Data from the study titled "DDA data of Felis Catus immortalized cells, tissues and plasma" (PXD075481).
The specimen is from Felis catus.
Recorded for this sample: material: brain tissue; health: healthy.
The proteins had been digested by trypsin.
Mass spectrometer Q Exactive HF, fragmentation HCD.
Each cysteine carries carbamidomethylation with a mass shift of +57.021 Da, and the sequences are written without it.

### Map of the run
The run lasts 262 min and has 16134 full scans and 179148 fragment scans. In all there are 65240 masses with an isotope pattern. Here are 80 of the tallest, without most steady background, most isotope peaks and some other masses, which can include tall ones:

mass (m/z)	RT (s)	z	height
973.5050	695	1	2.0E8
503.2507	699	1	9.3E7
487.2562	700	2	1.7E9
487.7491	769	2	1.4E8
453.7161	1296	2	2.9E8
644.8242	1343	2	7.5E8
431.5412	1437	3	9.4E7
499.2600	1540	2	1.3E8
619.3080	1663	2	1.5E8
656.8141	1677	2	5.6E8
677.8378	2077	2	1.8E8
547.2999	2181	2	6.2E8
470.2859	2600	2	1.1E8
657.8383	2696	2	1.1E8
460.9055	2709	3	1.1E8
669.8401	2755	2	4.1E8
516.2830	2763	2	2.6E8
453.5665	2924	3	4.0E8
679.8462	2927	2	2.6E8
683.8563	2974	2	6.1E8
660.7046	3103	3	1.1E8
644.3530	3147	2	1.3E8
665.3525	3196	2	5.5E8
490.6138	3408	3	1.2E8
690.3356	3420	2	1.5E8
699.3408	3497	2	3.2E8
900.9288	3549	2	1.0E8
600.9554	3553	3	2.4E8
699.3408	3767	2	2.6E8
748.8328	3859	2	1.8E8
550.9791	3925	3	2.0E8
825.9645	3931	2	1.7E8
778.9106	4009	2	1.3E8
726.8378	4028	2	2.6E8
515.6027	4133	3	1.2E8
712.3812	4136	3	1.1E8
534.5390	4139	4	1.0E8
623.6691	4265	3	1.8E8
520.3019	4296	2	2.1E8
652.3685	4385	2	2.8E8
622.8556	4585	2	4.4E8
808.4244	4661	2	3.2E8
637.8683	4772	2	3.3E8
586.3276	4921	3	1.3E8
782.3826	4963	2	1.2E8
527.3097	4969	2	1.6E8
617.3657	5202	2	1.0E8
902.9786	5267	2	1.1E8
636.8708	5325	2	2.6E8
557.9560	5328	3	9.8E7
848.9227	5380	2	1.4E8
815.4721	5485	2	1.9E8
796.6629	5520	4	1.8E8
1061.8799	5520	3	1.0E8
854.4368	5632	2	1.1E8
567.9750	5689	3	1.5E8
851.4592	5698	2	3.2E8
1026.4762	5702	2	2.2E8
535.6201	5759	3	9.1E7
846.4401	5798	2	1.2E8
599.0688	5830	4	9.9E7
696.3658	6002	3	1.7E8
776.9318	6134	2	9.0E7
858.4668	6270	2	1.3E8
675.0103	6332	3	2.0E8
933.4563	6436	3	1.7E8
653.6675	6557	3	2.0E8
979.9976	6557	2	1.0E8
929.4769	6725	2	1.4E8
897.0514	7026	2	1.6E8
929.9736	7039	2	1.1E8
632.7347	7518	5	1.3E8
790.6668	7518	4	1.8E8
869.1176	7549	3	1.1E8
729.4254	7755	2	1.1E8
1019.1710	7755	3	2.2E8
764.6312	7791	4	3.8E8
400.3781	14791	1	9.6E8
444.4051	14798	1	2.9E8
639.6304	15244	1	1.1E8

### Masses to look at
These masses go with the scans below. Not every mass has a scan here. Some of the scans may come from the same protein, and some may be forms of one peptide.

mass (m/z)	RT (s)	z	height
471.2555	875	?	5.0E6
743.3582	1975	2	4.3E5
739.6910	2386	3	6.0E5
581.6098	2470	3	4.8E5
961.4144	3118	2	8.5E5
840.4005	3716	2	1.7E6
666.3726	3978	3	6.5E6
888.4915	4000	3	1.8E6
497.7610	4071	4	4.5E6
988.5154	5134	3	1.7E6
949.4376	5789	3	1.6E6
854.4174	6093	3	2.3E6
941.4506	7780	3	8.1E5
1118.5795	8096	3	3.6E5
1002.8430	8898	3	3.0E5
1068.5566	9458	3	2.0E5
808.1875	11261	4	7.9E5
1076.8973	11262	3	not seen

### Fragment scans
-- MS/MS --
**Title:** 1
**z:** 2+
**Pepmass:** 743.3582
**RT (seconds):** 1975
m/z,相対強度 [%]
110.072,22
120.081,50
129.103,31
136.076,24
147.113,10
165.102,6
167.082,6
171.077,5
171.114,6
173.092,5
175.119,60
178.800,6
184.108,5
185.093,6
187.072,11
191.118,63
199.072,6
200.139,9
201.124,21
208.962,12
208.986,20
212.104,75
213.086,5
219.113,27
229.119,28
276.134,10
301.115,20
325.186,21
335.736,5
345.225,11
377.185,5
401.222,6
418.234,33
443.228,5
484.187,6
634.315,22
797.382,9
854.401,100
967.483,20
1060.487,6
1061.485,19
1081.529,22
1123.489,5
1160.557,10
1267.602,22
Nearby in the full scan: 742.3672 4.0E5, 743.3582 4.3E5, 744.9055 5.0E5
Proposed peptide: AFGENIGYSEKDR - almost certain, 99%
Protein: Sodium/potassium-transporting ATPase subunit beta (ATP1B1, A0ABI7W9M3)
Identified fragments:
| m/z | ion |
|---|---|
| 175.12 | y1 |
| 634.32 | y5 |
| 797.38 | y6 |
| 854.40 | y7 |
| 967.48 | y8 |
| 1081.53 | y9 |
| 1267.60 | y11 |
| 219.11 | b2 |
| 276.13 | b3 |
| 191.12 | a2 |
| 171.11 | int. IG |
| 187.07 | int. GE |
| 301.12 | int. GEN |
| 120.08 | imm(F) |
| 136.08 | imm(Y) |

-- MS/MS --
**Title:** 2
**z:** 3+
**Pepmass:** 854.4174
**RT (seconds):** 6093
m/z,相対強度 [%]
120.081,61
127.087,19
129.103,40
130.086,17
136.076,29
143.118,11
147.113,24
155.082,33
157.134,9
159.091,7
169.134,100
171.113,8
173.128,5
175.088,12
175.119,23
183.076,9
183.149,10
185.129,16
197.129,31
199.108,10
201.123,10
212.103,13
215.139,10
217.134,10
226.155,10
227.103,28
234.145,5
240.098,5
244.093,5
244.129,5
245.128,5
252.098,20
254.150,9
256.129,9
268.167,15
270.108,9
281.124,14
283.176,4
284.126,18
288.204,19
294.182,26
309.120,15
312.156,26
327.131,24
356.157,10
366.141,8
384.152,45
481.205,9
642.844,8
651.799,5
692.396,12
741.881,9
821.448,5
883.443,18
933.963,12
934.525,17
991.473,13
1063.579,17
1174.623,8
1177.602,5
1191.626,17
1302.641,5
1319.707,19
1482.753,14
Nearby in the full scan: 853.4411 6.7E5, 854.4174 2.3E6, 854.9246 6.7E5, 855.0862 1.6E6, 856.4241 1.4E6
Proposed peptide: [Gln->pyro-Glu]-QASGGPVDTGPEYQQELERELFK - almost certain, 99%
Protein: ATP synthase peripheral stalk subunit F6, mitochondrial (ATP5PF, A0ABI7YEX0)
Identified fragments:
| m/z | ion |
|---|---|
| 147.11 | y1 |
| 294.18 | y2 |
| 692.40 | y5 |
| 821.45 | y6 |
| 934.53 | y7 |
| 1063.58 | y8 |
| 1191.63 | y9 |
| 1319.71 | y10 |
| 1482.75 | y11 |
| 741.88 | y11++ |
| 883.44 | y14++ |
| 933.96 | y15++ |
| 991.47 | y16++ |
| 183.08 | b2 |
| 270.11 | b3 |
| 327.13 | b4 |
| 384.15 | b5 |
| 481.21 | b6 |
| 129.10 | y1-H2O |
| 130.09 | y1-NH3 |
| 1174.62 | y9-NH3 |
| 252.10 | b3-H2O |
| 309.12 | b4-H2O |
| 366.14 | b5-H2O |
| 155.08 | a2 |
| 356.16 | a5 |
| 169.13 | int. PV-CO |
| 197.13 | int. PV |
| 199.11 | int. PE-CO |
| 212.10 | int. GGP |
| 227.10 | int. PE |
| 254.15 | int. GPV |
| 256.13 | int. TGP |
| 284.13 | int. GPE |
| 312.16 | int. PVD |
| 120.08 | imm(F) |
| 136.08 | imm(Y) |

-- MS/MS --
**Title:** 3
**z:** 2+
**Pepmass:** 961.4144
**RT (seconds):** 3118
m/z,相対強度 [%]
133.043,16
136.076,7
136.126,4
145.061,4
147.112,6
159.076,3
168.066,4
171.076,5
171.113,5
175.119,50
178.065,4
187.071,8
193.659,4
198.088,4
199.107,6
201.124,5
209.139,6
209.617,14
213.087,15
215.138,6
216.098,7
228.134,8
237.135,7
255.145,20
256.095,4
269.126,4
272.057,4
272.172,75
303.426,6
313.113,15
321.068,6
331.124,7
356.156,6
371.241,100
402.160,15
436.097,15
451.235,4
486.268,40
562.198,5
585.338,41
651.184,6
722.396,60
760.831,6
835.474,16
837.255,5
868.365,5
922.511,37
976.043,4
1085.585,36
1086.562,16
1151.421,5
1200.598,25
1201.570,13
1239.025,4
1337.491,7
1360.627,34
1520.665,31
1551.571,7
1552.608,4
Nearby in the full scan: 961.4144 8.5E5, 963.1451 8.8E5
Proposed peptide: ADSGACCDYSLHVDVPR - almost certain, 99%
Protein: Dihydropyrimidinase like 4 (DPYSL4, A0ABI7X607)
Identified fragments:
| m/z | ion |
|---|---|
| 175.12 | y1 |
| 272.17 | y2 |
| 371.24 | y3 |
| 486.27 | y4 |
| 585.34 | y5 |
| 722.40 | y6 |
| 835.47 | y7 |
| 922.51 | y8 |
| 1085.59 | y9 |
| 1200.60 | y10 |
| 1360.63 | y11 |
| 1520.67 | y12 |
| 760.83 | y12++ |
| 868.37 | y15++ |
| 187.07 | b2 |
| 331.12 | b4 |
| 402.16 | b5 |
| 562.20 | b6 |
| 837.26 | b8 |
| 1337.49 | b12 |
| 1551.57 | b14 |
| 255.15 | y2-NH3 |
| 256.10 | b3-H2O |
| 313.11 | b4-H2O |
| 159.08 | a2 |
| 145.06 | int. SG |
| 198.09 | int. SGA-H2O |
| 201.12 | int. SL |
| 209.14 | int. HV-CO |
| 216.10 | int. SGA |
| 237.14 | int. HV |
| 321.07 | int. CC |
| 436.10 | int. CCD |
| 133.04 | imm(C(cam)) |
| 136.08 | imm(Y) |

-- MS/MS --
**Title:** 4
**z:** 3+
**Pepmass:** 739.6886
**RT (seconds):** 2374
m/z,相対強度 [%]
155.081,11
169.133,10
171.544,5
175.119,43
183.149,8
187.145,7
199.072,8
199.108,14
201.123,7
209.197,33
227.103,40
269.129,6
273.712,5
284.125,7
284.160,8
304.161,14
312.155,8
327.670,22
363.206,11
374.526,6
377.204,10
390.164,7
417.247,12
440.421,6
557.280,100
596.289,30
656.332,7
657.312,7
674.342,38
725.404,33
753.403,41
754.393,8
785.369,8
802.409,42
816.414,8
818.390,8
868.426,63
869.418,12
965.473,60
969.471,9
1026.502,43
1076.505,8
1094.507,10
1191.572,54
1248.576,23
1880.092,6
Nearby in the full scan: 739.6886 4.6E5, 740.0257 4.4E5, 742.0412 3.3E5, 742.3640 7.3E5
Proposed peptide: RQASGGPVDTGPEYQQELER - almost certain, 99%
Protein: ATP synthase peripheral stalk subunit F6, mitochondrial (ATP5PF, A0ABI7YEX0)
Identified fragments:
| m/z | ion |
|---|---|
| 175.12 | y1 |
| 304.16 | y2 |
| 417.25 | y3 |
| 674.34 | y5 |
| 802.41 | y6 |
| 965.47 | y7 |
| 1094.51 | y8 |
| 1191.57 | y9 |
| 596.29 | y9++ |
| 1248.58 | y10 |
| 557.28 | b6 |
| 327.67 | b7++ |
| 753.40 | b8 |
| 377.20 | b8++ |
| 868.43 | b9 |
| 969.47 | b10 |
| 1026.50 | b11 |
| 656.33 | y5-H2O |
| 657.31 | y5-NH3 |
| 785.37 | y6-NH3 |
| 1076.51 | y8-H2O |
| 725.40 | a8 |
| 155.08 | int. GP |
| 199.11 | int. PE-CO |
| 227.10 | int. PE |
| 284.13 | int. GPE |
| 312.16 | int. PVD |
| 390.16 | int. PEY |

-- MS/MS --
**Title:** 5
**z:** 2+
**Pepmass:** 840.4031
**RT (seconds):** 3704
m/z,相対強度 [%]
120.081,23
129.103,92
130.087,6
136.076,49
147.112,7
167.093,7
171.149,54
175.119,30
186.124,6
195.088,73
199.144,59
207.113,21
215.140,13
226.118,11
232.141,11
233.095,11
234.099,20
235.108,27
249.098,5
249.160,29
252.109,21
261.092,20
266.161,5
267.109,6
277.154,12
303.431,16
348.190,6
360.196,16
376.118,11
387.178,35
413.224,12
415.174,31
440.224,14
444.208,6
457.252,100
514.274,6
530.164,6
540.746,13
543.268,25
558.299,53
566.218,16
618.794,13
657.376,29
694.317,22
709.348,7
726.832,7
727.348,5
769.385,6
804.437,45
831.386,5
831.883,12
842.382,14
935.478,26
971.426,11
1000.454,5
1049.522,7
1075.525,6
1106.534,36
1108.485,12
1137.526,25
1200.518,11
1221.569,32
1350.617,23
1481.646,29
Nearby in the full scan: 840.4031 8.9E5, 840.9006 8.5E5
Proposed peptide: VVMEDGNMFVTPGAGR - almost certain, 99%
Protein: Dihydropyrimidinase like 4 (DPYSL4, A0ABI7X607)
Identified fragments:
| m/z | ion |
|---|---|
| 175.12 | y1 |
| 232.14 | y2 |
| 360.20 | y4 |
| 457.25 | y5 |
| 558.30 | y6 |
| 657.38 | y7 |
| 804.44 | y8 |
| 935.48 | y9 |
| 1049.52 | y10 |
| 1106.53 | y11 |
| 1221.57 | y12 |
| 1350.62 | y13 |
| 1481.65 | y14 |
| 199.14 | b2 |
| 440.22 | y5-NH3 |
| 171.15 | a2 |
| 831.39 | prec-H2O++ |
| 831.88 | prec-NH3++ |
| 226.12 | int. PGA |
| 233.10 | int. ME-CO |
| 261.09 | int. ME |
| 348.19 | int. FVT |
| 376.12 | int. MED |
| 120.08 | imm(F) |

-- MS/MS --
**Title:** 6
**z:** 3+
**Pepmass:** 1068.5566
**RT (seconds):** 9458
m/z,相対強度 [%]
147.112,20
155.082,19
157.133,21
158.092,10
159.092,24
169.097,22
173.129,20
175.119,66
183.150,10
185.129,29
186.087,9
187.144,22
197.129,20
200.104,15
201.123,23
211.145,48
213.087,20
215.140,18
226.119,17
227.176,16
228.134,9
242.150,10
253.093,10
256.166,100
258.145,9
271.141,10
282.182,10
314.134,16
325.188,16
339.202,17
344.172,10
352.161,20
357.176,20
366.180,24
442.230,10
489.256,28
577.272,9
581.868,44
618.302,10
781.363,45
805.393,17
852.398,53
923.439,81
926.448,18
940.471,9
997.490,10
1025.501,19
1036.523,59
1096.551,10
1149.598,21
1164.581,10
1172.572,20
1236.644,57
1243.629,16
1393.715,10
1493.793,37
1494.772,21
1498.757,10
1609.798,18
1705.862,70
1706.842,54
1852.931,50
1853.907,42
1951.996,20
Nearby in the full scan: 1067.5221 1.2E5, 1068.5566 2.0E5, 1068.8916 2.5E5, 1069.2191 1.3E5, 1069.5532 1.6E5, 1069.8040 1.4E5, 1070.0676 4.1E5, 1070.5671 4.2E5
Proposed peptide: AALAGGTTMILDHVFPDTGVSLLAAYEQWR - highly likely, 90%
Protein: Dihydropyrimidinase like 4 (DPYSL4, A0ABI7X607)
Identified fragments:
| m/z | ion |
|---|---|
| 175.12 | y1 |
| 489.26 | y3 |
| 618.30 | y4 |
| 781.36 | y5 |
| 852.40 | y6 |
| 923.44 | y7 |
| 1036.52 | y8 |
| 1149.60 | y9 |
| 1236.64 | y10 |
| 1493.79 | y13 |
| 1705.86 | y15 |
| 1852.93 | y16 |
| 1952.00 | y17 |
| 256.17 | b3 |
| 1498.76 | b15 |
| 158.09 | y1-NH3 |
| 344.17 | y2-NH3 |
| 157.13 | int. AL-CO |
| 173.13 | int. SL-CO |
| 185.13 | int. AL |
| 186.09 | int. AGG |
| 201.12 | int. SL |
| 213.09 | int. PD |
| 227.18 | int. IL |
| 242.15 | int. LAG |
| 253.09 | int. DH |
| 258.15 | int. TGV |
| 314.13 | int. PDT |
| 352.16 | int. DHV |
| 366.18 | int. LDH |
| 159.09 | imm(W) |

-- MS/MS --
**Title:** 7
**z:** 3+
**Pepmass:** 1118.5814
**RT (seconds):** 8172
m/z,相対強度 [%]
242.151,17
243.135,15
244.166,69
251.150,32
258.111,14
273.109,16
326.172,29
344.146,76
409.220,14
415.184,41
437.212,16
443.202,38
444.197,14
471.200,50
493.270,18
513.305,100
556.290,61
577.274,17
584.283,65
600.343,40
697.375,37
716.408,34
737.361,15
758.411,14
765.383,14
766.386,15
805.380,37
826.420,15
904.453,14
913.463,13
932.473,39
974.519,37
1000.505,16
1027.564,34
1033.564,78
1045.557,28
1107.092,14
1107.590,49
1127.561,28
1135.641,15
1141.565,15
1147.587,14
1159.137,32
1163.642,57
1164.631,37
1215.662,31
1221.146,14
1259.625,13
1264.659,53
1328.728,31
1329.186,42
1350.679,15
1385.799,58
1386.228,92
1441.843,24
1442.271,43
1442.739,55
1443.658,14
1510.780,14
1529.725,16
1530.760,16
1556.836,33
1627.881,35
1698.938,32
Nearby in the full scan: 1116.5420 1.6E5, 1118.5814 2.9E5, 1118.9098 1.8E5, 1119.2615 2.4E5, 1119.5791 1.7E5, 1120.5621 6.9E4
Proposed peptide: FGEHLLESDLFPTSTSLSPFYLRPPSFLR - highly likely, 90%
Protein: Alpha-crystallin B chain (CRYAB, A0ABI7Z4K2)
Identified fragments:
| m/z | ion |
|---|---|
| 716.41 | y6 |
| 1033.56 | y18++ |
| 1107.09 | y19++ |
| 1163.64 | y20++ |
| 1221.15 | y21++ |
| 1264.66 | y22++ |
| 1329.19 | y23++ |
| 1442.27 | y25++ |
| 1510.78 | y26++ |
| 471.20 | b4 |
| 584.28 | b5 |
| 697.38 | b6 |
| 826.42 | b7 |
| 1141.57 | b10 |
| 443.20 | a4 |
| 556.29 | a5 |
| 437.21 | int. GEHL |

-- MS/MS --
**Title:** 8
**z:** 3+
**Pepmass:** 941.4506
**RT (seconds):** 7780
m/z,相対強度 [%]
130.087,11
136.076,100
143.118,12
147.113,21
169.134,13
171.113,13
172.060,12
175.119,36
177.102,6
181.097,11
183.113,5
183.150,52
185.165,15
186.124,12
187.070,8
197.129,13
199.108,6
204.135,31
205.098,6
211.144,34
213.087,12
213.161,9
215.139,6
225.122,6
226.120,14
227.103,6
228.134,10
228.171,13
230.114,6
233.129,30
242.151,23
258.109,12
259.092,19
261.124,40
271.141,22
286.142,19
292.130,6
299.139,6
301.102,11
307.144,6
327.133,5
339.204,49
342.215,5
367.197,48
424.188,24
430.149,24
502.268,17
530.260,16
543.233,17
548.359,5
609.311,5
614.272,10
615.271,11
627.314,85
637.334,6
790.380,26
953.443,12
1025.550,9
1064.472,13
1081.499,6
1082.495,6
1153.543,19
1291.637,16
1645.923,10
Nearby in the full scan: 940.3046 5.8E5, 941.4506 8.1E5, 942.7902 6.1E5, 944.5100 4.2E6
Proposed peptide: VGNVEYFGLGGYAGFPLQYYPYYGK - highly likely, 90%
Protein: Sodium/potassium-transporting ATPase subunit beta (ATP1B1, A0ABI7W9M3)
Identified fragments:
| m/z | ion |
|---|---|
| 147.11 | y1 |
| 204.14 | y2 |
| 367.20 | y3 |
| 530.26 | y4 |
| 627.31 | y5 |
| 790.38 | y6 |
| 953.44 | y7 |
| 1081.50 | y8 |
| 1291.64 | y10 |
| 271.14 | b3 |
| 130.09 | y1-NH3 |
| 186.12 | y2-H2O |
| 1064.47 | y8-NH3 |
| 228.13 | int. GLG |
| 292.13 | int. GYA |
| 339.20 | int. PLQ |
| 424.19 | int. YYP |
| 502.27 | int. PLQY |
| 136.08 | imm(Y) |
| 1082.50 | y8 M+1 |

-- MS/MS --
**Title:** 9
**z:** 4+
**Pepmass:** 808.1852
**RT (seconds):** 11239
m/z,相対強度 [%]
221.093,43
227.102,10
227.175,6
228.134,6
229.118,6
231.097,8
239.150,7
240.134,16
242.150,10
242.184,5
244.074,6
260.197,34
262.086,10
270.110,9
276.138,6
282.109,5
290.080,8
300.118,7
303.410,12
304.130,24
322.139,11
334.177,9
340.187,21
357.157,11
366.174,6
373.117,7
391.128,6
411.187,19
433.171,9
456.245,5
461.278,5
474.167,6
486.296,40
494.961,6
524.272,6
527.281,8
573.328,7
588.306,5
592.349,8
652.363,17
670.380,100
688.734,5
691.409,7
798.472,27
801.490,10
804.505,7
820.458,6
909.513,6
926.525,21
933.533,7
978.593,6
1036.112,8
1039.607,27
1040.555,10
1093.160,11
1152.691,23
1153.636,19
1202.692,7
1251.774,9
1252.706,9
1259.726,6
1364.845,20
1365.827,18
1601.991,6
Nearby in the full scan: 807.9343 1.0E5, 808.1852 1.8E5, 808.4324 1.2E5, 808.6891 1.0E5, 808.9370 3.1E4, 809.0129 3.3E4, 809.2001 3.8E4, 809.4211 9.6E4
Proposed peptide: YGTECTLGYLDLLEHVLVILQKPSPELK isolated at M+1 - almost certain, 99%
Protein: Talin 2 (TLN2, A0ABI7ZL41)
Identified fragments:
| m/z | ion |
|---|---|
| 260.20 | y2 |
| 486.30 | y4 |
| 573.33 | y5 |
| 670.38 | y6 |
| 798.47 | y7 |
| 926.53 | y8 |
| 1039.61 | y9 |
| 1152.69 | y10 |
| 1251.77 | y11 |
| 1364.85 | y12 |
| 978.59 | y17++ |
| 1036.11 | y18++ |
| 1202.69 | y21++ |
| 221.09 | b2 |
| 322.14 | b3 |
| 242.18 | y2-H2O |
| 652.36 | y6-H2O |
| 909.51 | y8-NH3 |
| 304.13 | b3-H2O |
| 433.17 | b4-H2O |
| 227.10 | int. PE |
| 227.18 | int. LL |
| 229.12 | int. LD |
| 231.10 | int. TE |
| 242.15 | int. LQ |
| 244.07 | int. CT-H2O |
| 262.09 | int. CT |
| 290.08 | int. EC |
| 334.18 | int. LGY |
| 340.19 | int. PEL |
| 366.17 | int. EHV |
| 373.12 | int. TEC-H2O |
| 391.13 | int. TEC |
| 411.19 | int. PSPE |
| 524.27 | int. PSPEL |

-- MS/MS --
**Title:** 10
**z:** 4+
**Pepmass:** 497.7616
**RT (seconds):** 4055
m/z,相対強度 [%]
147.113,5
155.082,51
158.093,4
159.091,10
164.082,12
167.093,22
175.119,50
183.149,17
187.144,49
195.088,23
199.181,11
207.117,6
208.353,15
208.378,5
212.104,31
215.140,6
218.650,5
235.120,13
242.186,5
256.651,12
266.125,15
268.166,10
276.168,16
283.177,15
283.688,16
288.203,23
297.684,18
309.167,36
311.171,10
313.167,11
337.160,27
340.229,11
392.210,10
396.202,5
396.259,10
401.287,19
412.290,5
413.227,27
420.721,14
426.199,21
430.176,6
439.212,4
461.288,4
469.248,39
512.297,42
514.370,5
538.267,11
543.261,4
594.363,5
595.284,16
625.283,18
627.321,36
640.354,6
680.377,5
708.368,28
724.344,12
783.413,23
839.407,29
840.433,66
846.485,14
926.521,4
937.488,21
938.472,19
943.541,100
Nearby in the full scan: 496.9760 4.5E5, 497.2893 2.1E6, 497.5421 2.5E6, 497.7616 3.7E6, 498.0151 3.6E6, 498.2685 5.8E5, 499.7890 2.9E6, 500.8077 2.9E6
Proposed peptide: TIDAHGLMVLPGGVDVHTR - almost certain, 99%
Protein: Dihydropyrimidinase like 4 (DPYSL4, A0ABI7X607)
Identified fragments:
| m/z | ion |
|---|---|
| 175.12 | y1 |
| 276.17 | y2 |
| 413.23 | y3 |
| 207.12 | y3++ |
| 512.30 | y4 |
| 256.65 | y4++ |
| 627.32 | y5 |
| 783.41 | y7 |
| 392.21 | y7++ |
| 840.43 | y8 |
| 420.72 | y8++ |
| 937.49 | y9 |
| 469.25 | y9++ |
| 313.17 | y9+++ |
| 215.14 | b2 |
| 538.27 | b5 |
| 595.28 | b6 |
| 708.37 | b7 |
| 839.41 | b8 |
| 938.47 | b9 |
| 158.09 | y1-NH3 |
| 396.20 | y3-NH3 |
| 187.14 | a2 |
| 680.38 | a7 |
| 155.08 | int. PG |
| 167.09 | int. HG-CO |
| 195.09 | int. HG |
| 212.10 | int. PGG |
| 266.13 | int. AHG |
| 268.17 | int. LPG |
| 311.17 | int. PGGV |
| 426.20 | int. PGGVD |
| 439.21 | int. HGLM |

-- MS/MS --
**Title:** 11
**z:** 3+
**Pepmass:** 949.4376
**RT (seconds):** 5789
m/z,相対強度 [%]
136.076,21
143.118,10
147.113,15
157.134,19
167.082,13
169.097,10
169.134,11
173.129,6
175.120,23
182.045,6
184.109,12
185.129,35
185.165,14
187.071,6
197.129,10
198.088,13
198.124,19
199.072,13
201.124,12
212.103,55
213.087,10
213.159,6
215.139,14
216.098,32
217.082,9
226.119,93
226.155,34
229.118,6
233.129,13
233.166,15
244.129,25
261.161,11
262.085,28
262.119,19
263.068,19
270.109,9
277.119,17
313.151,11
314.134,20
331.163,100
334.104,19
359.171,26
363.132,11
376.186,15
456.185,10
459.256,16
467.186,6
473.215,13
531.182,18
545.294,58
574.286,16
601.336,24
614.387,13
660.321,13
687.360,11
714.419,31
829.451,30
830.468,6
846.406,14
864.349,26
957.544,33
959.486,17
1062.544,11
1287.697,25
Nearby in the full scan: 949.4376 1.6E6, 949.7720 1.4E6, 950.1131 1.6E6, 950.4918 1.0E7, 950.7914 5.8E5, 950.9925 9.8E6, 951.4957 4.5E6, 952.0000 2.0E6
Proposed peptide: ADM[Oxidation]NTFPNFNFEDPKFEVIDKPQS - highly likely, 90%
Protein: ATP synthase peripheral stalk subunit F6, mitochondrial (ATP5PF, A0ABI7YEX0)
Identified fragments:
| m/z | ion |
|---|---|
| 331.16 | y3 |
| 459.26 | y4 |
| 574.29 | y5 |
| 687.36 | y6 |
| 1062.54 | y9 |
| 1287.70 | y11 |
| 187.07 | b2 |
| 334.10 | b3 |
| 216.10 | y2-H2O |
| 217.08 | y2-NH3 |
| 313.15 | y3-H2O |
| 314.13 | y3-NH3 |
| 270.11 | b3-CH4SO |
| 531.18 | b5-H2O |
| 359.17 | int. FPN |
| 363.13 | int. M[Oxidation]NT |
| 376.19 | int. FEV |
| 473.22 | int. PNFN |
| 601.34 | int. PKFEV |
| 714.42 | int. PKFEVI |

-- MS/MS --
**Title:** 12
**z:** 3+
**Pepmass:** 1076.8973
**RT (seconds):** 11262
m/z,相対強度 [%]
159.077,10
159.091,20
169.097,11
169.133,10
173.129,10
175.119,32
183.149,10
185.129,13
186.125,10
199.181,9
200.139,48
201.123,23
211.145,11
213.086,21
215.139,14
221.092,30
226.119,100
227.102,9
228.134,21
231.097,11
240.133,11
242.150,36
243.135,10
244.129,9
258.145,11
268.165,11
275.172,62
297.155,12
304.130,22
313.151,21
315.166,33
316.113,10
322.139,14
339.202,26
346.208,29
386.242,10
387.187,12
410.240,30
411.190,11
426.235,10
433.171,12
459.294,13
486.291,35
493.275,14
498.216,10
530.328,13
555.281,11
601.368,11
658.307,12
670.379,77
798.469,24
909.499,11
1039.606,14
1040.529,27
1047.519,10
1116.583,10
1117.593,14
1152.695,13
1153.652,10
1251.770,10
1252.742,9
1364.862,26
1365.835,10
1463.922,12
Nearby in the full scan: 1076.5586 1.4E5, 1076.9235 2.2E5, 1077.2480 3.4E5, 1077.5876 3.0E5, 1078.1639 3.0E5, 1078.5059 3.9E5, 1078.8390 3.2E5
Proposed peptide: YGTECTLGYLDLLEHVLVILQKPSPELK - highly likely, 90%
Protein: Talin 2 (TLN2, A0ABI7ZL41)
Identified fragments:
| m/z | ion |
|---|---|
| 486.29 | y4 |
| 670.38 | y6 |
| 798.47 | y7 |
| 1039.61 | y9 |
| 1152.70 | y10 |
| 1251.77 | y11 |
| 1364.86 | y12 |
| 1463.92 | y13 |
| 221.09 | b2 |
| 322.14 | b3 |
| 909.50 | y8-NH3 |
| 304.13 | b3-H2O |
| 433.17 | b4-H2O |
| 410.24 | int. KPSP |
| 411.19 | int. PSPE |
| 493.28 | int. LLEH |

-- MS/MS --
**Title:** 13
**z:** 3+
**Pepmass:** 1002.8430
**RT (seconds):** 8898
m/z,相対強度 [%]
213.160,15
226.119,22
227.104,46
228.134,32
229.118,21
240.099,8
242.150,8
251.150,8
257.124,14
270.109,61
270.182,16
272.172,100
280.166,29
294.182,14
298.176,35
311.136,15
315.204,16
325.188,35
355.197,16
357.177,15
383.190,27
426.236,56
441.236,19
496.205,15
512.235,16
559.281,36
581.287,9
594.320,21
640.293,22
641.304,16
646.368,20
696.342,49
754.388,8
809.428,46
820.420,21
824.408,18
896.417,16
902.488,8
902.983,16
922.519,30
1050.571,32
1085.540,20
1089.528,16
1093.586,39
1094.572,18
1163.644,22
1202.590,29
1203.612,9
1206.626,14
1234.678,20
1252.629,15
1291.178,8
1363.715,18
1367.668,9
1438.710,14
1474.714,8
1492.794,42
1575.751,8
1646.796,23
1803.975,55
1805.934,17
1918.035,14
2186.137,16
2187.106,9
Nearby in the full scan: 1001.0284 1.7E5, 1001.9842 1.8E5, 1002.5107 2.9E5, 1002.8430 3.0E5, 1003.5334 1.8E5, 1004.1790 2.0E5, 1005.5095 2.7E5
Proposed peptide: TPVQPAPEPGDLPTIEEALQIIHSAEPR isolated at M+1 - about even, 40% / none of these - about even, 60%
Protein: Calmodulin regulated spectrin associated protein family member 3 (CAMSAP3, A0ABI8ACZ9), if the peptide is right
Identified fragments:
| m/z | ion |
|---|---|
| 272.17 | y2 |
| 559.28 | y5 |
| 696.34 | y6 |
| 809.43 | y7 |
| 922.52 | y8 |
| 1050.57 | y9 |
| 1163.64 | y10 |
| 1234.68 | y11 |
| 1363.72 | y12 |
| 1492.79 | y13 |
| 1803.98 | y16 |
| 902.49 | y16++ |
| 2186.14 | y20 |
| 1093.59 | y20++ |
| 1206.63 | y22++ |
| 298.18 | b3 |
| 426.24 | b4 |
| 594.32 | b6 |
| 820.42 | b8 |
| 1089.53 | b11 |
| 1202.59 | b12 |
| 280.17 | b3-H2O |
| 270.18 | a3 |
| 226.12 | int. QP |
| 227.10 | int. PE |
| 228.13 | int. VQ |
| 229.12 | int. DL |
| 242.15 | int. LQ |
| 251.15 | int. IH |
| 270.11 | int. PGD |
| 325.19 | int. PVQ |
| 383.19 | int. PGDL |
| 441.24 | int. PTIE |
| 496.21 | int. PEPGD |
| 902.98 | y16++ M+1 |

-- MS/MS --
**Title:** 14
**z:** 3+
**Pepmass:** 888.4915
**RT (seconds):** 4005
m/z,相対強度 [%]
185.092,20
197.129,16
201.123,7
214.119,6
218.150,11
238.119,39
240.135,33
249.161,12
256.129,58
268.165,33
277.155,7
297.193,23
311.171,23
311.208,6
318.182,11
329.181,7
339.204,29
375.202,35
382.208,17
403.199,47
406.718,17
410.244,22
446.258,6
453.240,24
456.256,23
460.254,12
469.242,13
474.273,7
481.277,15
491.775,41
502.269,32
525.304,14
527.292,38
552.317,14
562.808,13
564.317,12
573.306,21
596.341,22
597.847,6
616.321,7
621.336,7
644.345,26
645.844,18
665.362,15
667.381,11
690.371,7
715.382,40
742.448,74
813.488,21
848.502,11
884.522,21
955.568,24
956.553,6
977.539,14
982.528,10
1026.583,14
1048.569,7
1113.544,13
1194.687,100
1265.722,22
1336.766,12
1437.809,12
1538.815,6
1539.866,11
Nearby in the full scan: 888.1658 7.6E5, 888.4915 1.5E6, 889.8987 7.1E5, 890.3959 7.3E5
Proposed peptide: no reliable match

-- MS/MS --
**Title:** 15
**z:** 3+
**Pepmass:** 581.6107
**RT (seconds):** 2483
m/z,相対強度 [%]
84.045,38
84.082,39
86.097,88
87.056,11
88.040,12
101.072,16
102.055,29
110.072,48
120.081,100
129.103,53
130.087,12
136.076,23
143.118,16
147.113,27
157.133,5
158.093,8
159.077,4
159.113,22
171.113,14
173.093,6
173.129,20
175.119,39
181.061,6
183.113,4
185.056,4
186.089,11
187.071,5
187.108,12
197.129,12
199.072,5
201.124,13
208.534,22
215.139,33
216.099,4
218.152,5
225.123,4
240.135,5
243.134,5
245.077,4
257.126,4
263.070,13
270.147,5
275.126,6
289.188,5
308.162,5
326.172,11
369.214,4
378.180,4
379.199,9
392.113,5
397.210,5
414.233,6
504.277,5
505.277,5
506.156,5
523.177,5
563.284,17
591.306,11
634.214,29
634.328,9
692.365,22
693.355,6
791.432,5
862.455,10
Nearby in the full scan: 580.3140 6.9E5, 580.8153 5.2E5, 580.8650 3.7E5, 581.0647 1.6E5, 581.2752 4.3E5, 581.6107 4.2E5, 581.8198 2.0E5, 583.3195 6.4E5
Proposed peptide: no confident match

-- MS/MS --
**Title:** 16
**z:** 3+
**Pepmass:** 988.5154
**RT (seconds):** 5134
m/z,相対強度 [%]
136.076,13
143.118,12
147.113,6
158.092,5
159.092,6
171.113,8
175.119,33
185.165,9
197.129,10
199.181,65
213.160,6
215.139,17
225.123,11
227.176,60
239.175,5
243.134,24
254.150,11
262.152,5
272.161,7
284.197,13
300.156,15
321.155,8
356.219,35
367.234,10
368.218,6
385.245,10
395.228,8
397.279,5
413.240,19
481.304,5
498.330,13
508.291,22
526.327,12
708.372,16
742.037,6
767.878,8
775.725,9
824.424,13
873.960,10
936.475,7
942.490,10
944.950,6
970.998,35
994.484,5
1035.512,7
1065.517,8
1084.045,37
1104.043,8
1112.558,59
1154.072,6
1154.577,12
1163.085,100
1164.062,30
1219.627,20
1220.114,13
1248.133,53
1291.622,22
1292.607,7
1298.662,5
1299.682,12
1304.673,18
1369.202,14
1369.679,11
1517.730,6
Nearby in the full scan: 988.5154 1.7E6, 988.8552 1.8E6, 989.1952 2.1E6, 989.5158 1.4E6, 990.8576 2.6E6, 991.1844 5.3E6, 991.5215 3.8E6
Proposed peptide: LLELGITGPEGHVLSRPEEVEAEAVYR - almost certain, 99%
Protein: Dihydropyrimidinase like 4 (DPYSL4, A0ABI7X607)
Identified fragments:
| m/z | ion |
|---|---|
| 175.12 | y1 |
| 508.29 | y4 |
| 708.37 | y6 |
| 936.48 | y8 |
| 1065.52 | y9 |
| 1291.62 | y11 |
| 767.88 | y13++ |
| 824.42 | y14++ |
| 873.96 | y15++ |
| 942.49 | y16++ |
| 971.00 | y17++ |
| 1035.51 | y18++ |
| 1084.05 | y19++ |
| 1112.56 | y20++ |
| 1163.09 | y21++ |
| 1219.63 | y22++ |
| 1248.13 | y23++ |
| 1304.67 | y24++ |
| 1369.20 | y25++ |
| 227.18 | b2 |
| 356.22 | b3 |
| 526.33 | b5 |
| 158.09 | y1-NH3 |
| 321.16 | y2-NH3 |
| 1517.73 | y13-NH3 |
| 1104.04 | y20-NH3++ |
| 1154.07 | y21-H2O++ |
| 1154.58 | y21-NH3++ |
| 1220.11 | b23-NH3++ |
| 199.18 | a2 |
| 498.33 | a5 |
| 143.12 | int. LG-CO |
| 171.11 | int. LG |
| 185.17 | int. VL-CO |
| 197.13 | int. IT-H2O |
| 213.16 | int. VL |
| 215.14 | int. IT |
| 225.12 | int. LE-H2O |
| 243.13 | int. LE |
| 254.15 | int. GIT-H2O |
| 272.16 | int. GIT |
| 284.20 | int. LGI |
| 300.16 | int. ELG |
| 385.25 | int. LGIT |
| 413.24 | int. LELG |
| 136.08 | imm(Y) |

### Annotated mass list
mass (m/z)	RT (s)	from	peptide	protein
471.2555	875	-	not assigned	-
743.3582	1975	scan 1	AFGENIGYSEKDR	ATP1B1
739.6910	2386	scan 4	RQASGGPVDTGPEYQQELER	ATP5PF
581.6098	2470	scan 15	not assigned	-
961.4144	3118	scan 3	ADSGACCDYSLHVDVPR	DPYSL4
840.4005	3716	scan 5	VVMEDGNMFVTPGAGR	DPYSL4
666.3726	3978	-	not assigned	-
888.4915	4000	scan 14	not assigned	-
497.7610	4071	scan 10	TIDAHGLMVLPGGVDVHTR	DPYSL4
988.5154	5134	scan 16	LLELGITGPEGHVLSRPEEVEAEAVYR	DPYSL4
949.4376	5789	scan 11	ADM[Oxidation]NTFPNFNFEDPKFEVIDKPQS	ATP5PF
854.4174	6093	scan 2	[Gln->pyro-Glu]-QASGGPVDTGPEYQQELERELFK	ATP5PF
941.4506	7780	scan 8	VGNVEYFGLGGYAGFPLQYYPYYGK	ATP1B1
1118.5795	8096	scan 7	FGEHLLESDLFPTSTSLSPFYLRPPSFLR	CRYAB
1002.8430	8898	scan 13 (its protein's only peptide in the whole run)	TPVQPAPEPGDLPTIEEALQIIHSAEPR isolated at M+1 (only a guess)	CAMSAP3, if the peptide is right (rests on one peptide)
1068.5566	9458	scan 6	AALAGGTTMILDHVFPDTGVSLLAAYEQWR	DPYSL4
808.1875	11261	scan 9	YGTECTLGYLDLLEHVLVILQKPSPELK isolated at M+1	TLN2
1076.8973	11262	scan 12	YGTECTLGYLDLLEHVLVILQKPSPELK	TLN2

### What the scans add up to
- Scans 1 and 8: 2 peptides of Sodium/potassium-transporting ATPase subunit beta (ATP1B1, A0ABI7W9M3). These scans cover residues 224-248 and 278-290 of its 303 residues.
- Scans 2, 4 and 11: 3 peptides of ATP synthase peripheral stalk subunit F6, mitochondrial (ATP5PF, A0ABI7YEX0). These scans cover residues 67-90 and 98-121 of its 121 residues.
- Scans 3, 5, 6, 10 and 16: 5 peptides of Dihydropyrimidinase like 4 (DPYSL4, A0ABI7X607). These scans cover residues 144-162, 182-211, 214-230, 299-325 and 539-554 of its 659 residues.